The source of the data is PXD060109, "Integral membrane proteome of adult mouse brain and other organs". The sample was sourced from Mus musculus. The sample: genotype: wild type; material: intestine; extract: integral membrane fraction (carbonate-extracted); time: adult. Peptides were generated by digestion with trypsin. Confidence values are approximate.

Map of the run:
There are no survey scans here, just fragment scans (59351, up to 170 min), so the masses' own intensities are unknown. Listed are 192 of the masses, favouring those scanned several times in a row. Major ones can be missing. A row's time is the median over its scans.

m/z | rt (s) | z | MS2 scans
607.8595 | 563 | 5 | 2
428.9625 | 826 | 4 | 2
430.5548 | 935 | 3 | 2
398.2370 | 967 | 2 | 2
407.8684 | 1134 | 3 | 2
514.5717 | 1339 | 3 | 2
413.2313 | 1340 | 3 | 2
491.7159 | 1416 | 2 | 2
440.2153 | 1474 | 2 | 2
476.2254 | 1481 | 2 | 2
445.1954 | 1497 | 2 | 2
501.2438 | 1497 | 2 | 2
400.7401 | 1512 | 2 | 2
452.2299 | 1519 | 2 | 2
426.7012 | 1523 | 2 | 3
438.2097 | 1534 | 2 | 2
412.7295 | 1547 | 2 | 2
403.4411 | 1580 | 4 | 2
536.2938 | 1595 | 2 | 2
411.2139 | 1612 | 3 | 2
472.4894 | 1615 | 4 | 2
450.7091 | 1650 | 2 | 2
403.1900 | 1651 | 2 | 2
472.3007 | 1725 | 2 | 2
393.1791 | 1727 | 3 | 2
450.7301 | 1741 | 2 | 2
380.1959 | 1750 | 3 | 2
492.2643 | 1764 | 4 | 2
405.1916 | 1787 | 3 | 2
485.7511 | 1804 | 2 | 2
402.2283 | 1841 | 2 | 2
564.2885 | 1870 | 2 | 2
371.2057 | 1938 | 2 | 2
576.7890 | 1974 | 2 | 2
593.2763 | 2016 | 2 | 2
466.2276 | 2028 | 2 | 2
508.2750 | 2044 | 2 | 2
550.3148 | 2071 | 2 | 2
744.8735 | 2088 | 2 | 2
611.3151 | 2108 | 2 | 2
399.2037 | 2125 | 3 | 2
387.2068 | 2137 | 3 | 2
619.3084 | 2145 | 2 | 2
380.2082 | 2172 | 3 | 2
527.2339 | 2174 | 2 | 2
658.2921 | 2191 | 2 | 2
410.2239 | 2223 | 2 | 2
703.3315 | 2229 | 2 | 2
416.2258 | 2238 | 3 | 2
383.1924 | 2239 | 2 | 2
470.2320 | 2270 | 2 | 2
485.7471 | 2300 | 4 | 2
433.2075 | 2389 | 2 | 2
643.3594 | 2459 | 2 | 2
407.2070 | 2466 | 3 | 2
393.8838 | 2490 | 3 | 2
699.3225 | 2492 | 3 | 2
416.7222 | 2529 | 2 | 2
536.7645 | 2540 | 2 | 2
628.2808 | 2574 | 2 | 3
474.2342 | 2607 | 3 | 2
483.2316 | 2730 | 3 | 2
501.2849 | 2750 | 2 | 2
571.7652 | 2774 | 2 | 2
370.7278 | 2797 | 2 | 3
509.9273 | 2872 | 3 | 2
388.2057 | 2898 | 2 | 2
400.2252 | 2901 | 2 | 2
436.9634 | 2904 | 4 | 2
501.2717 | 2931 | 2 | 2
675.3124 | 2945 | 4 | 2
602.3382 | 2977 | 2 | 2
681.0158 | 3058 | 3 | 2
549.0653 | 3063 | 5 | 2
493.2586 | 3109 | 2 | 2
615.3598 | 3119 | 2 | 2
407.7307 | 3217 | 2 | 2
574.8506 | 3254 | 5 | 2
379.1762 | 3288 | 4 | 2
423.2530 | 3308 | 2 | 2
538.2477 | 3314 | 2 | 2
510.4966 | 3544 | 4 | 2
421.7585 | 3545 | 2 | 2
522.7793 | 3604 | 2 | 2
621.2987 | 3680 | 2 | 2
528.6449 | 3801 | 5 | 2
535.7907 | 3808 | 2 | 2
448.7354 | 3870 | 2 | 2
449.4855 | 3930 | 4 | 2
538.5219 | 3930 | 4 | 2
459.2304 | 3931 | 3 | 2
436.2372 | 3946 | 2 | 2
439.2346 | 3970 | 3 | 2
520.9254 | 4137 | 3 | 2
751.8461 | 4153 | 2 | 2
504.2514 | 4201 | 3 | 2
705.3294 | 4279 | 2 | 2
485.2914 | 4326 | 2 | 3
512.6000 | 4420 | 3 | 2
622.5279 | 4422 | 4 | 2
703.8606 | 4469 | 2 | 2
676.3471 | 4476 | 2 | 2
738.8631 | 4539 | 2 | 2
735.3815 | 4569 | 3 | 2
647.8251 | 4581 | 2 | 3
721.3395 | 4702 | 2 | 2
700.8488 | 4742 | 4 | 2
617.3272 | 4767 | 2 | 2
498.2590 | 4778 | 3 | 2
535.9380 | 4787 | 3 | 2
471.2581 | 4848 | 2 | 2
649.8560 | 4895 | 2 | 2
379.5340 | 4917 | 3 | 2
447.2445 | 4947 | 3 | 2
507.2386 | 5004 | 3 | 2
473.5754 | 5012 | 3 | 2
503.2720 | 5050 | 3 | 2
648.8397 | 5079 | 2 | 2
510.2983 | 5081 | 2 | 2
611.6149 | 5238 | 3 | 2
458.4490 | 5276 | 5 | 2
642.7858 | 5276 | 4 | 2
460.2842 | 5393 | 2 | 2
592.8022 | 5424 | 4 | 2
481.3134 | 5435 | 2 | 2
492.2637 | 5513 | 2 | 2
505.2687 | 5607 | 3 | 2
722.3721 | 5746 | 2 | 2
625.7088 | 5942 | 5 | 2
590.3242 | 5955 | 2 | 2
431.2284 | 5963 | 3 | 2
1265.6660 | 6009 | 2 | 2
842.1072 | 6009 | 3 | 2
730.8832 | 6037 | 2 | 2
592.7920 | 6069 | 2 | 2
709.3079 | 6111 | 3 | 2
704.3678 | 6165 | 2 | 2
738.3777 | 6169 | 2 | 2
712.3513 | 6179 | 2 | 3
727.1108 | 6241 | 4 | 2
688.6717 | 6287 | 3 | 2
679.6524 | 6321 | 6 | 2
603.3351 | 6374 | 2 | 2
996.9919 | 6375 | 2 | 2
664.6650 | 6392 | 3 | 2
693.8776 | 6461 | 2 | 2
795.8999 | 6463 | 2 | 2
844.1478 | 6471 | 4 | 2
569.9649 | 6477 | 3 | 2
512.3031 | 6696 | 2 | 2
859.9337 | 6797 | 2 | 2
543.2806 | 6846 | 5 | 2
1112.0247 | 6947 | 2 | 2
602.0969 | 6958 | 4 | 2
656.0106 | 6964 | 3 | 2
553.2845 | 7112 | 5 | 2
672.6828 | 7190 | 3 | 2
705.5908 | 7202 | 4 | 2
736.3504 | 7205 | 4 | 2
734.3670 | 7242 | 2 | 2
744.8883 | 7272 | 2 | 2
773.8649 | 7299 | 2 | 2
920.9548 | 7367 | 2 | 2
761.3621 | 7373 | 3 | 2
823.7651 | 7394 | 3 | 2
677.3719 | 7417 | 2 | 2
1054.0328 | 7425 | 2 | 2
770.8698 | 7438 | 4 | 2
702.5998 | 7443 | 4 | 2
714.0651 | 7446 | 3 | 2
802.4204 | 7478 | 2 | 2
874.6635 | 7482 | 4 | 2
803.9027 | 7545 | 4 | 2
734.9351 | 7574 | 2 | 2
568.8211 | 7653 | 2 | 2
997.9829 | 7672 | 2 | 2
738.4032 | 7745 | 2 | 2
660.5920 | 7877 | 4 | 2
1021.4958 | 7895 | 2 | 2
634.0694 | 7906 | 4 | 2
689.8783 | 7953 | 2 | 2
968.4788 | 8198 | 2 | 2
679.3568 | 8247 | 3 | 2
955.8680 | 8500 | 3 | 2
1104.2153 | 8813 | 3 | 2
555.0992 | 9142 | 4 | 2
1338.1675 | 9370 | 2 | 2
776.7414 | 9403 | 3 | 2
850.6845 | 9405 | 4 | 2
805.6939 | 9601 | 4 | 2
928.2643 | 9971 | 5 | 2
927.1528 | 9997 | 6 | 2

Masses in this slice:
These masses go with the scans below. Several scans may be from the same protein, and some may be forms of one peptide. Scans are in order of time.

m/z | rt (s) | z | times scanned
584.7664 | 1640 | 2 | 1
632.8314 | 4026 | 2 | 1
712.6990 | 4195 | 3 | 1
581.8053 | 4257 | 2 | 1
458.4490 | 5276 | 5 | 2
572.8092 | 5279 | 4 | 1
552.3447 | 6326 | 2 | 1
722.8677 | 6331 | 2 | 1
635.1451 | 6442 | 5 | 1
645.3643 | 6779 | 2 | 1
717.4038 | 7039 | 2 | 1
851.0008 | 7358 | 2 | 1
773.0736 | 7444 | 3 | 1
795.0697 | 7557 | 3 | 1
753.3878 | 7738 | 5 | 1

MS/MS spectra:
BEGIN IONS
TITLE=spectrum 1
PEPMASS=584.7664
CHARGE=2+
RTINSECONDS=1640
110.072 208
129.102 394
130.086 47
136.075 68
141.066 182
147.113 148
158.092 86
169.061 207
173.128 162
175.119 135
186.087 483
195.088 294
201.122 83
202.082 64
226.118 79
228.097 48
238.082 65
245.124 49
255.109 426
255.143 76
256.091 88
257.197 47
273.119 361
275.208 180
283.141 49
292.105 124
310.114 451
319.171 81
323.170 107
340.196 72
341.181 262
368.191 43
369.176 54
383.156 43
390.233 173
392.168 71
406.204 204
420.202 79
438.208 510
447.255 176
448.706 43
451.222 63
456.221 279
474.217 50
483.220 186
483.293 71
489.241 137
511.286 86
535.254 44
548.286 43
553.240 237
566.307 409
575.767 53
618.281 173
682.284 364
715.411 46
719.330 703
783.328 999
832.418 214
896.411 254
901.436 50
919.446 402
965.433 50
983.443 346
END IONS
Matches: {"ANSLTEM(+15.99)SGSR": "99%"}
From: Collagen alpha-4(VI) chain (Col6a4, A2AX52)
Annotated peaks:
- y1, 175.119
- y3, 319.171
- y4, 406.204
- y5, 553.240
- y6, 682.284
- y7, 783.328
- y7^2, 392.168
- y8, 896.411
- y8^2, 448.706
- y9, 983.443
- b2, 186.087
- b3, 273.119
- y5-64, 489.241
- y6-64, 618.281
- y7-64, 719.330
- y8-64, 832.418
- y9-64, 919.446
- y9-18, 965.433
- y9-18^2, 483.220
- b2-17, 169.061
- b3-18, 255.109
- b3-17, 256.091
- b4-18, 368.191
- b4-17, 369.176
- a2, 158.092
- a3, 245.124
- p-18^2, 575.767
- internal-SL-28, 173.128
- internal-SL, 201.122
- internal-NS, 202.082

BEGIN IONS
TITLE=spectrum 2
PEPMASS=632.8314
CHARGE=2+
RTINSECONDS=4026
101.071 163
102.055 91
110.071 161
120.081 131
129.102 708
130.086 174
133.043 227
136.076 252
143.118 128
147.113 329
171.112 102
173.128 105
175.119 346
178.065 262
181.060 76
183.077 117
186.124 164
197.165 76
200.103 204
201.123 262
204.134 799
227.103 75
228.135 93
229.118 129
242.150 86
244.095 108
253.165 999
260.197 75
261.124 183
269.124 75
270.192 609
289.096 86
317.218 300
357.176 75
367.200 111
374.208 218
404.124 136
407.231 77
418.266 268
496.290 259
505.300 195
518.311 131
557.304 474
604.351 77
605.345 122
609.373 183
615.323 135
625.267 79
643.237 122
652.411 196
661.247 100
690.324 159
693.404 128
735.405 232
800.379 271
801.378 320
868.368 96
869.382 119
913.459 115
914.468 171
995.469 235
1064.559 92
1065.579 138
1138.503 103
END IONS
Matches: {"LRPELC(+47.98)STLGK": "90%"}
From: Collagen alpha-4(VI) chain (Col6a4, A2AX52)
Annotated peaks:
- y1, 147.113
- y2, 204.134
- y3, 317.218
- y4, 418.266
- y5, 505.300
- y9, 995.469
- b2, 270.192
- b4, 496.290
- b5, 609.373
- y1-18, 129.102
- y1-17, 130.086
- y2-18, 186.124
- b2-17, 253.165
- E immonium, 102.055

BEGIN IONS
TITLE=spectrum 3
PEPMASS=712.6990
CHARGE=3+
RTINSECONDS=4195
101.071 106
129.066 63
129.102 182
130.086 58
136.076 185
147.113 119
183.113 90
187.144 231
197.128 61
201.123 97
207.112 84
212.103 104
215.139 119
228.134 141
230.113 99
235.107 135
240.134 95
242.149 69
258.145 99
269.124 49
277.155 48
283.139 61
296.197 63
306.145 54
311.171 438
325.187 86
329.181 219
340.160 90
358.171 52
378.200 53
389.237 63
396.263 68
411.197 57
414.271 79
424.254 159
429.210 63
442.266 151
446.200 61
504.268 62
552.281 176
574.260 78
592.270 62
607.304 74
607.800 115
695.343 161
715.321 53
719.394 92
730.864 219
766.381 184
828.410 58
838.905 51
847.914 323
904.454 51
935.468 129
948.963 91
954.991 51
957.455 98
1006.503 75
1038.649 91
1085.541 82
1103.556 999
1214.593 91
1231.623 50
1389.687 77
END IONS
Matches: {"AGVTIYAAGTQPASESKDLEK": "99%"}
From: Collagen alpha-4(VI) chain (Col6a4, A2AX52)
Annotated peaks:
- y1, 147.113
- y3, 389.237
- y4, 504.268
- y6, 719.394
- y8, 935.468
- y9, 1006.503
- y10, 1103.556
- y10^2, 552.281
- y11, 1231.623
- y13, 1389.687
- y13^2, 695.343
- y14^2, 730.864
- y15^2, 766.381
- y16^2, 847.914
- y17^2, 904.454
- b2, 129.066
- b3, 228.134
- b4, 329.181
- b5, 442.266
- y1-18, 129.102
- y1-17, 130.086
- y2-18, 258.145
- y10-18, 1085.541
- y11-17, 1214.593
- y11-18^2, 607.304
- y11-17^2, 607.800
- y16-18^2, 838.905
- b4-18, 311.171
- b5-18, 424.254
- a2, 101.071
- a5, 414.271
- internal-VT-18, 183.113
- internal-TI-28, 187.144
- internal-TI-18, 197.128
- internal-VT, 201.123
- internal-YA-28, 207.112
- internal-TQ-18, 212.103
- internal-TI, 215.139
- internal-TQ, 230.113
- internal-YA, 235.107
- internal-IY, 277.155
- internal-YAA, 306.145
- internal-AGTQ, 358.171
- internal-TIY, 378.200
- Y immonium, 136.076

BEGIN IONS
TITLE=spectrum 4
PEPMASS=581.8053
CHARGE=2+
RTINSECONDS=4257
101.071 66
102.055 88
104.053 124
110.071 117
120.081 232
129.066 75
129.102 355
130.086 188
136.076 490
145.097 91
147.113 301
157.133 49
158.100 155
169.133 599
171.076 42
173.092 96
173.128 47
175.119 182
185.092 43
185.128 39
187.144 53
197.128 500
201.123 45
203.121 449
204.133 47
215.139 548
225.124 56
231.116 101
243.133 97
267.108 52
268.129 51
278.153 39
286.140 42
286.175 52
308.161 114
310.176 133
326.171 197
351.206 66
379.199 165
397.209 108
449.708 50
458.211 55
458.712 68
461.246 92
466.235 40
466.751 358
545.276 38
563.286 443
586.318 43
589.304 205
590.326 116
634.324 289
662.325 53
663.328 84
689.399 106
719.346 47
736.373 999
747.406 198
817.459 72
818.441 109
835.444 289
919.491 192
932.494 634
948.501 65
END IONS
Matches: {"MVPVFQNTAR": "98%"}
From: Collagen alpha-4(VI) chain (Col6a4, A2AX52)
Annotated peaks:
- y1, 175.119
- y4, 461.246
- y5, 589.304
- y6, 736.373
- y7, 835.444
- y8, 932.494
- y8^2, 466.751
- b2, 231.116
- y6-17, 719.346
- a2, 203.121
- Q immonium, 101.071
- M immonium, 104.053
- F immonium, 120.081
Probably co-isolated: EITALAPSTMK, charge 2, m/z 581.31; its peaks: y1 147.113, b2 243.133, y2 278.153, y3 379.199, y4 466.235, y5 563.286, y6 634.324, y7 747.406, y8 818.441, y9 919.491

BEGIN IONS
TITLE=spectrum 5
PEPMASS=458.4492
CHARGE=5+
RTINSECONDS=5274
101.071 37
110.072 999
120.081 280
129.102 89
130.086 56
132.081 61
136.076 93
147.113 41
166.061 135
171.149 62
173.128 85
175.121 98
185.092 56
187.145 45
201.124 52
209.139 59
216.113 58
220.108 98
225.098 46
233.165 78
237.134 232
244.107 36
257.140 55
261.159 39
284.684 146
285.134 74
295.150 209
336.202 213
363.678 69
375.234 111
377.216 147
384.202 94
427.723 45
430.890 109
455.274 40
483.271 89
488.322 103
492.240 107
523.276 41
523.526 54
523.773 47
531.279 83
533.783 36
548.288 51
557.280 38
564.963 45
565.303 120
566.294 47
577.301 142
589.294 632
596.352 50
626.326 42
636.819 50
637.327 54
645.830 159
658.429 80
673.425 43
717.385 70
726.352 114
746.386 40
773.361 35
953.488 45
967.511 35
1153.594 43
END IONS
Matches: {"VVHFLTTTVHSLNIHPDTTR": "95%"}
From: Collagen alpha-4(VI) chain (Col6a4, A2AX52)
Annotated peaks:
- y1, 175.121
- y3, 377.216
- y4, 492.240
- y5, 589.294
- y5^2, 295.150
- y6, 726.352
- y6^2, 363.678
- y9^2, 533.783
- y10, 1153.594
- y10^2, 577.301
- y11^2, 645.830
- y11^3, 430.890
- y14^3, 531.279
- y15^3, 564.963
- b3, 336.202
- b4, 483.271
- b5, 596.352
- y11-18^2, 636.819
- a2, 171.149
- a4, 455.274
- internal-TV-28, 173.128
- internal-TV, 201.124
- internal-VH-28, 209.139
- internal-HS, 225.098
- internal-FL-28, 233.165
- internal-VH, 237.134
- internal-HF-28, 257.140
- internal-FL, 261.159
- internal-HF, 285.134
- internal-VHF, 384.202
- H immonium, 110.072
- F immonium, 120.081
- y11-18^2 13C, 637.327

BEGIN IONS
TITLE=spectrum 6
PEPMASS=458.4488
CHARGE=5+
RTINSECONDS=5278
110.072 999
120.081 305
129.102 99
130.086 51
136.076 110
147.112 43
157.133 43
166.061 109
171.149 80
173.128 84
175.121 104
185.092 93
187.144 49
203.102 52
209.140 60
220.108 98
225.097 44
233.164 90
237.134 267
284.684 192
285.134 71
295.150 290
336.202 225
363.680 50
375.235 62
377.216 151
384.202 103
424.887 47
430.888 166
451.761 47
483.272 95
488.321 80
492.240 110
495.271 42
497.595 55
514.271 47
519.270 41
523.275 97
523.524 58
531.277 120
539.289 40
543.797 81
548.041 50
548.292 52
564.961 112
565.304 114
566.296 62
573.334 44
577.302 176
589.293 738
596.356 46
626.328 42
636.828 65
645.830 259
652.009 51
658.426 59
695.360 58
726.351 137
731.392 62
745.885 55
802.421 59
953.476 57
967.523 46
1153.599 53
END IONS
The same precursor as scan 5 and at about the same time. Shared peaks include scan 5's y6, y6^2, y10, y10^2, y11^2, y11^3, y14^3 and y15^3.
Matches: {"VVHFLTTTVHSLNIHPDTTR": "95%"}
From: Collagen alpha-4(VI) chain (Col6a4, A2AX52)
Annotated peaks:
- y1, 175.121
- y3, 377.216
- y4, 492.240
- y5, 589.293
- y5^2, 295.150
- y6, 726.351
- y6^2, 363.680
- y8, 953.476
- y10, 1153.599
- y10^2, 577.302
- y11^2, 645.830
- y11^3, 430.888
- y12^2, 695.360
- y13^2, 745.885
- y13^3, 497.595
- y14^3, 531.277
- y15^3, 564.961
- b3, 336.202
- b4, 483.272
- b5, 596.356
- y11-18^2, 636.828
- a2, 171.149
- internal-TT-18, 185.092
- internal-TT, 203.102
- internal-VH-28, 209.140
- internal-HS, 225.097
- internal-VH, 237.134
- internal-HF, 285.134
- internal-VHF, 384.202
- H immonium, 110.072
- F immonium, 120.081

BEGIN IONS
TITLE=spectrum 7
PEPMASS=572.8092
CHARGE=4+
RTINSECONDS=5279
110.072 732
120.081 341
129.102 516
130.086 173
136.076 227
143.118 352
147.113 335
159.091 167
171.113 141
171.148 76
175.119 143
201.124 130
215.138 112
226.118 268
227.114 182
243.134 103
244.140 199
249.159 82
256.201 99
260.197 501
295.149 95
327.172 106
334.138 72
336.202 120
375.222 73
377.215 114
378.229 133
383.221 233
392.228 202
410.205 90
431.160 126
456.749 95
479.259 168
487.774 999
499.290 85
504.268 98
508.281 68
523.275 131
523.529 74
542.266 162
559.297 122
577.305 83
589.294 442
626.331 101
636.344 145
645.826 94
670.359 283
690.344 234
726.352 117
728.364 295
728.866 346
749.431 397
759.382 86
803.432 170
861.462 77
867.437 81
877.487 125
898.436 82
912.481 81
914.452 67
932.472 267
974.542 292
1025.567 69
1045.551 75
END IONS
Same neutral mass as scan 6, at another charge and at about the same time. The peaks in common include that scan's b3, y1, y3, y5, y5^2, y6, y10^2 and y11^2.
Matches: {"VVHFLTTTVHSLNIHPDTTR": "90%"}
From: Collagen alpha-4(VI) chain (Col6a4, A2AX52)
Annotated peaks:
- y1, 175.119
- y3, 377.215
- y5, 589.294
- y5^2, 295.149
- y6, 726.352
- y10^2, 577.305
- y11^2, 645.826
- y18^2, 1045.551
- y18^4, 523.275
- b3, 336.202
- a2, 171.148
- H immonium, 110.072
- F immonium, 120.081
- y18^4 13C, 523.529
Probably co-isolated: SRPSNKLEIWEDLK, charge 3, m/z 572.31; its peaks: y1 147.113, b2 244.140, y2 260.197, y3 375.222, y4 504.268, b5 542.266, b6 670.359, y5 690.344, y6 803.432, y7 932.472

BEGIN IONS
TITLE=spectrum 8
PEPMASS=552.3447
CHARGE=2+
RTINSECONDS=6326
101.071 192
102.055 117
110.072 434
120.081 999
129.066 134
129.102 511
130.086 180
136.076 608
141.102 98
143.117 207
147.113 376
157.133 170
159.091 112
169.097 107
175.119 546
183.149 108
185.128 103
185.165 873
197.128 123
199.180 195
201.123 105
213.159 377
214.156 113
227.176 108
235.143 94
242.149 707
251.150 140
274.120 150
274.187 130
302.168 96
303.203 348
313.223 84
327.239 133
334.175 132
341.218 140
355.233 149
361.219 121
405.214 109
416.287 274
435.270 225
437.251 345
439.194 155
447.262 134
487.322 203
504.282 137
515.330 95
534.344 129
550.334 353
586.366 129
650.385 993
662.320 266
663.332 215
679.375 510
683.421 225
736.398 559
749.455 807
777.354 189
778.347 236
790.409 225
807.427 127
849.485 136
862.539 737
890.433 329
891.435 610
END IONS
Matches: {"AGILVYAIGVK": "99%"}
From: Collagen alpha-4(VI) chain (Col6a4, A2AX52)
Annotated peaks:
- y1, 147.113
- y3, 303.203
- y4, 416.287
- y5, 487.322
- y6, 650.385
- y7, 749.455
- y8, 862.539
- b2, 129.066
- b3, 242.149
- b4, 355.233
- y1-18, 129.102
- y1-17, 130.086
- a2, 101.071
- a3, 214.156
- a4, 327.239
- internal-VYA, 334.175
- internal-AIGV, 341.218
- internal-YAIG, 405.214
- internal-LVYA, 447.262
- Y immonium, 136.076
Probably co-isolated: AIIHVSDIQELYVR, charge 3, m/z 552.64; its peaks: y1 175.119, b2 185.128, y2 274.187, b4 435.270, y3 437.251, y4 550.334, y5 679.375, b7 736.398, b8 849.485

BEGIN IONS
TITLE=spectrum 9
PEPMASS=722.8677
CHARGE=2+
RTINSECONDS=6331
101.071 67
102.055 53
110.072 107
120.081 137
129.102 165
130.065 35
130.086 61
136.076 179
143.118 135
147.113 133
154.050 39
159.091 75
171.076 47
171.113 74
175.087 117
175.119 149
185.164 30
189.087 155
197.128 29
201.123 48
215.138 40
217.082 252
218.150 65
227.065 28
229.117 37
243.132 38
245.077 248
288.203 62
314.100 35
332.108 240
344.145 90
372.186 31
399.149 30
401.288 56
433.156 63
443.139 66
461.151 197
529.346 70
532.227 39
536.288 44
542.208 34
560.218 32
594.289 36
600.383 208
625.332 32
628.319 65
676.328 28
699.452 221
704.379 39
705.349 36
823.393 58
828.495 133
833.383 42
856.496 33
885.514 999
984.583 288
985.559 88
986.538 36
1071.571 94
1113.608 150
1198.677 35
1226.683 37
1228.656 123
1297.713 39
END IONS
Matches: {"SEDEVGEVAQILR": "99%"}
From: Collagen alpha-4(VI) chain (Col6a4, A2AX52)
Annotated peaks:
- y1, 175.119
- y2, 288.203
- y3, 401.288
- y4, 529.346
- y5, 600.383
- y6, 699.452
- y7, 828.495
- y8, 885.514
- y9, 984.583
- y11, 1228.656
- b2, 217.082
- b3, 332.108
- b4, 461.151
- b5, 560.218
- b3-18, 314.100
- b4-18, 443.139
- b5-18, 542.208
- a2, 189.087
- a4, 433.156
- a5, 532.227
- internal-VA-28, 143.118
- internal-VA, 171.113
- internal-EV-28, 201.123
- internal-ED-18, 227.065
- internal-EV, 229.117
- internal-ED, 245.077
- internal-DEV, 344.145
- Q immonium, 101.071
- E immonium, 102.055

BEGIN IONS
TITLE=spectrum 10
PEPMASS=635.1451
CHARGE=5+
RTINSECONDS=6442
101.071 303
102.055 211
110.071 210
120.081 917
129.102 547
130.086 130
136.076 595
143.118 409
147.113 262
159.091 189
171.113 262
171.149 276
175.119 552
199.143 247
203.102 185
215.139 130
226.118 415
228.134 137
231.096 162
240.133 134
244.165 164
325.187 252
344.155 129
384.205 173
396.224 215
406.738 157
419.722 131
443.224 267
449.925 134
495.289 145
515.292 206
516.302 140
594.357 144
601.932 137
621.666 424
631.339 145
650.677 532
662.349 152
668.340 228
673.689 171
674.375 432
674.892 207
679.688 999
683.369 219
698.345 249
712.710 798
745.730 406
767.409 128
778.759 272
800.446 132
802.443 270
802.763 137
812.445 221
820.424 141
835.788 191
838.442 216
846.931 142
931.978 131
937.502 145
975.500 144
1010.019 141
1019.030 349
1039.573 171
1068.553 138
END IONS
Matches: {"ASQGVPQVAVVVSSGLTEDHIREPAEALRR": "90%"}
From: Collagen alpha-4(VI) chain (Col6a4, A2AX52)
Annotated peaks:
- y1, 175.119
- y7^2, 406.738
- y11^2, 674.375
- y11^3, 449.925
- y14^2, 846.931
- y16^2, 931.978
- y16^3, 621.666
- y17^2, 975.500
- y17^3, 650.677
- y18^2, 1019.030
- y18^3, 679.688
- y19^2, 1068.553
- y19^3, 712.710
- y20^3, 745.730
- y21^3, 778.759
- y22^3, 802.443
- b4, 344.155
- b5, 443.224
- b7, 668.340
- b8, 767.409
- b9, 838.442
- b10, 937.502
- y18-18^2, 1010.019
- b9-18, 820.424
- internal-VA-28, 143.118
- internal-VA, 171.113
- internal-VV-28, 171.149
- internal-VV, 199.143
- internal-TE-28, 203.102
- internal-LT, 215.139
- internal-PQ, 226.118
- internal-QV, 228.134
- internal-TE, 231.096
- internal-VPQ, 325.187
- internal-PQVA, 396.224
- internal-PQVAV, 495.289
- internal-PQVAVV, 594.357
- Q immonium, 101.071
- E immonium, 102.055
- H immonium, 110.071

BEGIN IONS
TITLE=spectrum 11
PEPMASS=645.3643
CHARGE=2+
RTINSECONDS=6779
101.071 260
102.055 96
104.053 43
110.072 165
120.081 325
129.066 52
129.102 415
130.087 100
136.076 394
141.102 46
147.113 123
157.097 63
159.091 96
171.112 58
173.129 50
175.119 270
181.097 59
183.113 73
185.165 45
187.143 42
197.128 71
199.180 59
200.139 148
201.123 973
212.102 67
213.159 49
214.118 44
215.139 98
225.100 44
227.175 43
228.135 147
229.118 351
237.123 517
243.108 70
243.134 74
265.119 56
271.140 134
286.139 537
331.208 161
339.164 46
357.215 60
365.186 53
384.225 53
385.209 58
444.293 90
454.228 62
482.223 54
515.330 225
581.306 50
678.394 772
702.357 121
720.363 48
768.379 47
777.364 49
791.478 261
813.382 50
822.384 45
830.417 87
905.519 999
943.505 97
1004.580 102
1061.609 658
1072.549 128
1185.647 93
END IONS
Matches: {"DIGVNIYAIGVR": "99%"}
From: Collagen alpha-4(VI) chain (Col6a4, A2AX52)
Annotated peaks:
- y1, 175.119
- y3, 331.208
- y4, 444.293
- y5, 515.330
- y6, 678.394
- y7, 791.478
- y8, 905.519
- y9, 1004.580
- y10, 1061.609
- b2, 229.118
- b3, 286.139
- b4, 385.209
- b5-17, 482.223
- a2, 201.123
- a4, 357.215
- internal-GV-28, 129.102
- internal-GV, 157.097
- internal-IG, 171.112
- internal-NI-28, 200.139
- internal-VN, 214.118
- internal-NI, 228.135
- internal-GVN, 271.140
- internal-IGVN, 384.225
- Y immonium, 136.076

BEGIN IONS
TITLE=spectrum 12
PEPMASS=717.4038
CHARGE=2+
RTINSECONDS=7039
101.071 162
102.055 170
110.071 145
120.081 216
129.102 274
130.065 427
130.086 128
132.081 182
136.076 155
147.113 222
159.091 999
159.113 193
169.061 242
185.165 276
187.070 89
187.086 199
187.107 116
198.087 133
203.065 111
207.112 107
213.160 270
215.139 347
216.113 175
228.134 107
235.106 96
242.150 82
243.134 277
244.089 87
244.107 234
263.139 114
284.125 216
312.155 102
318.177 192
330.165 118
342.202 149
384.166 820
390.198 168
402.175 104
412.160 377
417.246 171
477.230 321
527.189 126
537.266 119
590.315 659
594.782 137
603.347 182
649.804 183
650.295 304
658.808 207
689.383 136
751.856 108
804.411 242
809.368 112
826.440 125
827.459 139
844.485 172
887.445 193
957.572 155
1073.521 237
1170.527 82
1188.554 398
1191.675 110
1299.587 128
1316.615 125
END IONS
Matches: {"LESFLQLSVVGNK": "99%"}
From: Collagen alpha-4(VI) chain (Col6a4, A2AX52)
Annotated peaks:
- y1, 147.113
- y3, 318.177
- y4, 417.246
- y6, 603.347
- y8, 844.485
- y9, 957.572
- y11, 1191.675
- b2, 243.134
- b3, 330.165
- b4, 477.230
- b5, 590.315
- y1-18, 129.102
- y1-17, 130.086
- y8-17, 827.459
- b3-18, 312.155
- a2, 215.139
- Q immonium, 101.071
- E immonium, 102.055
- F immonium, 120.081

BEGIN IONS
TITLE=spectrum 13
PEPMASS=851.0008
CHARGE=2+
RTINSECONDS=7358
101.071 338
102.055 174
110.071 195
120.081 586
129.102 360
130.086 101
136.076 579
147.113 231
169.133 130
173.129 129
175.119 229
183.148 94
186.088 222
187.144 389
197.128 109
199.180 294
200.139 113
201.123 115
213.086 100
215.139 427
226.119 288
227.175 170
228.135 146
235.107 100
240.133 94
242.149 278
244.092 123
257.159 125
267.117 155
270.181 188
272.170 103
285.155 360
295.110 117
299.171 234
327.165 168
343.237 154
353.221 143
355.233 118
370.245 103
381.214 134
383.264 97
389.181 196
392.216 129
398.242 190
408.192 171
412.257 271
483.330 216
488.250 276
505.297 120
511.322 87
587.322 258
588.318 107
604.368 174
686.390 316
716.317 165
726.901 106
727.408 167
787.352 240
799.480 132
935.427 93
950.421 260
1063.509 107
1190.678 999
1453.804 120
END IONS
Matches: {"LLQGVPQYVVVITSGK": "99%"}
From: Collagen alpha-4(VI) chain (Col6a4, A2AX52)
Annotated peaks:
- y1, 147.113
- y4, 392.216
- y5, 505.297
- y6, 604.368
- y11, 1190.678
- b2, 227.175
- b3, 355.233
- b4, 412.257
- b5, 511.322
- y1-18, 129.102
- y1-17, 130.086
- y11-17^2, 587.322
- a2, 199.180
- a5, 483.330
- internal-QGV, 285.155
- internal-LQG, 299.171
- internal-PQY, 389.181
- internal-LQGV, 398.242
- internal-VPQY, 488.250
- internal-PQYVVV, 686.390
- Q immonium, 101.071
- Y immonium, 136.076

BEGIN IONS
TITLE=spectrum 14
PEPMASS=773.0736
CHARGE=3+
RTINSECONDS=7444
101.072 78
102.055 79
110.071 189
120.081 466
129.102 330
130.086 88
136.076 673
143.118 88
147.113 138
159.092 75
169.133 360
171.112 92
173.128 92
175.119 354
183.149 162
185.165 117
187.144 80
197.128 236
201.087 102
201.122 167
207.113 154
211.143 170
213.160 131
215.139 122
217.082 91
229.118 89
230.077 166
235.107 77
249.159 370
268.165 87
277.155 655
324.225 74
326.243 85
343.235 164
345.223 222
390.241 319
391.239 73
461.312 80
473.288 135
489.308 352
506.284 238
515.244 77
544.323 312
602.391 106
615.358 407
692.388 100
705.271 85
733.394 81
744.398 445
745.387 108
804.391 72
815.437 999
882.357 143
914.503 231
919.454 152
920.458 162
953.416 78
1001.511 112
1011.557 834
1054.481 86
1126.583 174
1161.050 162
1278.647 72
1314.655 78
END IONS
Matches: {"YLIVITDGQSTDPVAEAAQGLR": "99%"}
From: Collagen alpha-4(VI) chain (Col6a4, A2AX52)
Annotated peaks:
- y1, 175.119
- y3, 345.223
- y4, 473.288
- y5, 544.323
- y6, 615.358
- y7, 744.398
- y8, 815.437
- y9, 914.503
- y10, 1011.557
- y10^2, 506.284
- y11, 1126.583
- y13, 1314.655
- b2, 277.155
- b3, 390.241
- b4, 489.308
- b5, 602.391
- a2, 249.159
- a4, 461.312
- internal-VA-28, 143.118
- internal-PV-28, 169.133
- internal-VA, 171.112
- internal-IV-28, 185.165
- internal-IT-28, 187.144
- internal-PV, 197.128
- internal-AE, 201.087
- internal-IV, 213.160
- internal-IT, 215.139
- internal-TD, 217.082
- internal-PVA, 268.165
- internal-LIV, 326.243
- Q immonium, 101.072
- E immonium, 102.055
- Y immonium, 136.076

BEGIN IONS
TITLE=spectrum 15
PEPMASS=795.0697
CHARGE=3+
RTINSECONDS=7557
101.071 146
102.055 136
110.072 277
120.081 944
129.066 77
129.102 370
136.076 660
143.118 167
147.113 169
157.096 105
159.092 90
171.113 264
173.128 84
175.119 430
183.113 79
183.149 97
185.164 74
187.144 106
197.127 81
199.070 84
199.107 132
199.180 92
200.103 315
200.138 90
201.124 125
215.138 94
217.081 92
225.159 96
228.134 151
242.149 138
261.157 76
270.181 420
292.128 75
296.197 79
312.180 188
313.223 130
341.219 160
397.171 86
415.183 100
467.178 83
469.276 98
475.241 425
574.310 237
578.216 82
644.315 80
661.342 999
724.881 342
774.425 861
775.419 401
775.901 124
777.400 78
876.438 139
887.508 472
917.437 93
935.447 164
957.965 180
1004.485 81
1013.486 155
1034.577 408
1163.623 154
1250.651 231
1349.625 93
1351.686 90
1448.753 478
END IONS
Matches: {"VGLAQYSDTPTSEFLLSVYHR": "99%"}
From: Collagen alpha-4(VI) chain (Col6a4, A2AX52)
Annotated peaks:
- y1, 175.119
- y2, 312.180
- y3, 475.241
- y4, 574.310
- y5, 661.342
- y6, 774.425
- y7, 887.508
- y8, 1034.577
- y9, 1163.623
- y10, 1250.651
- y12, 1448.753
- y12^2, 724.881
- y15^2, 876.438
- y16^2, 957.965
- b2, 157.096
- b3, 270.181
- b4, 341.219
- b5, 469.276
- b9, 935.447
- b13, 1349.625
- y5-17, 644.315
- y17-17^2, 1013.486
- b9-18, 917.437
- a2, 129.102
- a4, 313.223
- internal-GL-28, 143.118
- internal-GL, 171.113
- internal-LS-28, 173.128
- internal-LS-18, 183.113
- internal-DT-18, 199.070
- internal-TP, 199.107
- internal-AQ, 200.103
- internal-LS, 201.124
- internal-DT, 217.081
- internal-GLA, 242.149
- internal-FL, 261.157
- internal-QY, 292.128
- internal-DTPT, 415.183
- internal-YSDT, 467.178
- Q immonium, 101.071
- E immonium, 102.055
- H immonium, 110.072
- F immonium, 120.081
- Y immonium, 136.076

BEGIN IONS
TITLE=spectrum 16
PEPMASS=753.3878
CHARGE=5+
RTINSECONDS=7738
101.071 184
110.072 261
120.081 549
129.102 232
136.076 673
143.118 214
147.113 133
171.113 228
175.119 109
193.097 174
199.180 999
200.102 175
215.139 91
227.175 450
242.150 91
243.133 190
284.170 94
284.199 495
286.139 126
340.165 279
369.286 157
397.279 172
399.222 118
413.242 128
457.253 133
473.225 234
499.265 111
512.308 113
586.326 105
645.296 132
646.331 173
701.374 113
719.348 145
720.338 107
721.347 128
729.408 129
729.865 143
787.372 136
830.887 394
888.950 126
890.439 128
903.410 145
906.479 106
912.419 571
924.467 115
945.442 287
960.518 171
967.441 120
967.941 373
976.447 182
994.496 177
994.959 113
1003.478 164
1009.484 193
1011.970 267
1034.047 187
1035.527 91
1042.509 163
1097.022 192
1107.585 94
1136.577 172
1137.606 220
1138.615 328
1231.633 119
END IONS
Matches: {"IIGILEVGQDKYQIGLAQYSDQGHTEFLFNTHK": "99%"}
From: Collagen alpha-4(VI) chain (Col6a4, A2AX52)
Annotated peaks:
- y1, 147.113
- y2, 284.170
- y4, 499.265
- y5, 646.331
- y7, 906.479
- y8, 1035.527
- y9, 1136.577
- y12^2, 729.865
- y13^2, 787.372
- y14^2, 830.887
- y15^2, 912.419
- y16^2, 976.447
- y17^2, 1011.970
- y19^2, 1097.022
- b2, 227.175
- b3, 284.199
- b4, 397.279
- b13^2, 729.408
- y1-18, 129.102
- y12-17^2, 721.347
- y15-18^2, 903.410
- y16-18^2, 967.441
- y16-17^2, 967.941
- a2, 199.180
- a4, 369.286
- internal-IG-28, 143.118
- internal-IG, 171.113
- internal-AQ, 200.102
- internal-LE-28, 215.139
- internal-QI, 242.150
- internal-LE, 243.133
- internal-EVG, 286.139
- internal-LEVG, 399.222
- internal-GILE, 413.242
- Q immonium, 101.071
- H immonium, 110.072
- F immonium, 120.081
- Y immonium, 136.076

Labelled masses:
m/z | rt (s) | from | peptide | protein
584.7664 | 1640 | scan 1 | ANSLTEM(+15.99)SGSR | Col6a4
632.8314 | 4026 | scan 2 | LRPELC(+47.98)STLGK | Col6a4
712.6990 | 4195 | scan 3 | AGVTIYAAGTQPASESKDLEK | Col6a4
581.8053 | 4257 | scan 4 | MVPVFQNTAR | Col6a4
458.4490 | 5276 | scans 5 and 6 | VVHFLTTTVHSLNIHPDTTR | Col6a4
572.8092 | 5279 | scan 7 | VVHFLTTTVHSLNIHPDTTR | Col6a4
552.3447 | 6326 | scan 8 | AGILVYAIGVK | Col6a4
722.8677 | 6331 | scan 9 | SEDEVGEVAQILR | Col6a4
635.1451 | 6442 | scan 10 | ASQGVPQVAVVVSSGLTEDHIREPAEALRR | Col6a4
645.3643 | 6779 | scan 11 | DIGVNIYAIGVR | Col6a4
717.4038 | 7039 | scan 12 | LESFLQLSVVGNK | Col6a4
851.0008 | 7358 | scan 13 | LLQGVPQYVVVITSGK | Col6a4
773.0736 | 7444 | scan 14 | YLIVITDGQSTDPVAEAAQGLR | Col6a4
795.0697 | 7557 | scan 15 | VGLAQYSDTPTSEFLLSVYHR | Col6a4
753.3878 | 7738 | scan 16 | IIGILEVGQDKYQIGLAQYSDQGHTEFLFNTHK | Col6a4

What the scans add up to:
- Scans 1, 2, 3, 4, 5, 6, 7, 8, 9, 10, 11, 12, 13, 14, 15 and 16: 14 peptides of Collagen alpha-4(VI) chain (Col6a4, A2AX52). These scans cover residues 71-91, 131-171, 206-216, 323-333, 456-488, 530-558, 653-672, 765-785, 798-810, 935-944 and 950-983 of its 2309 residues.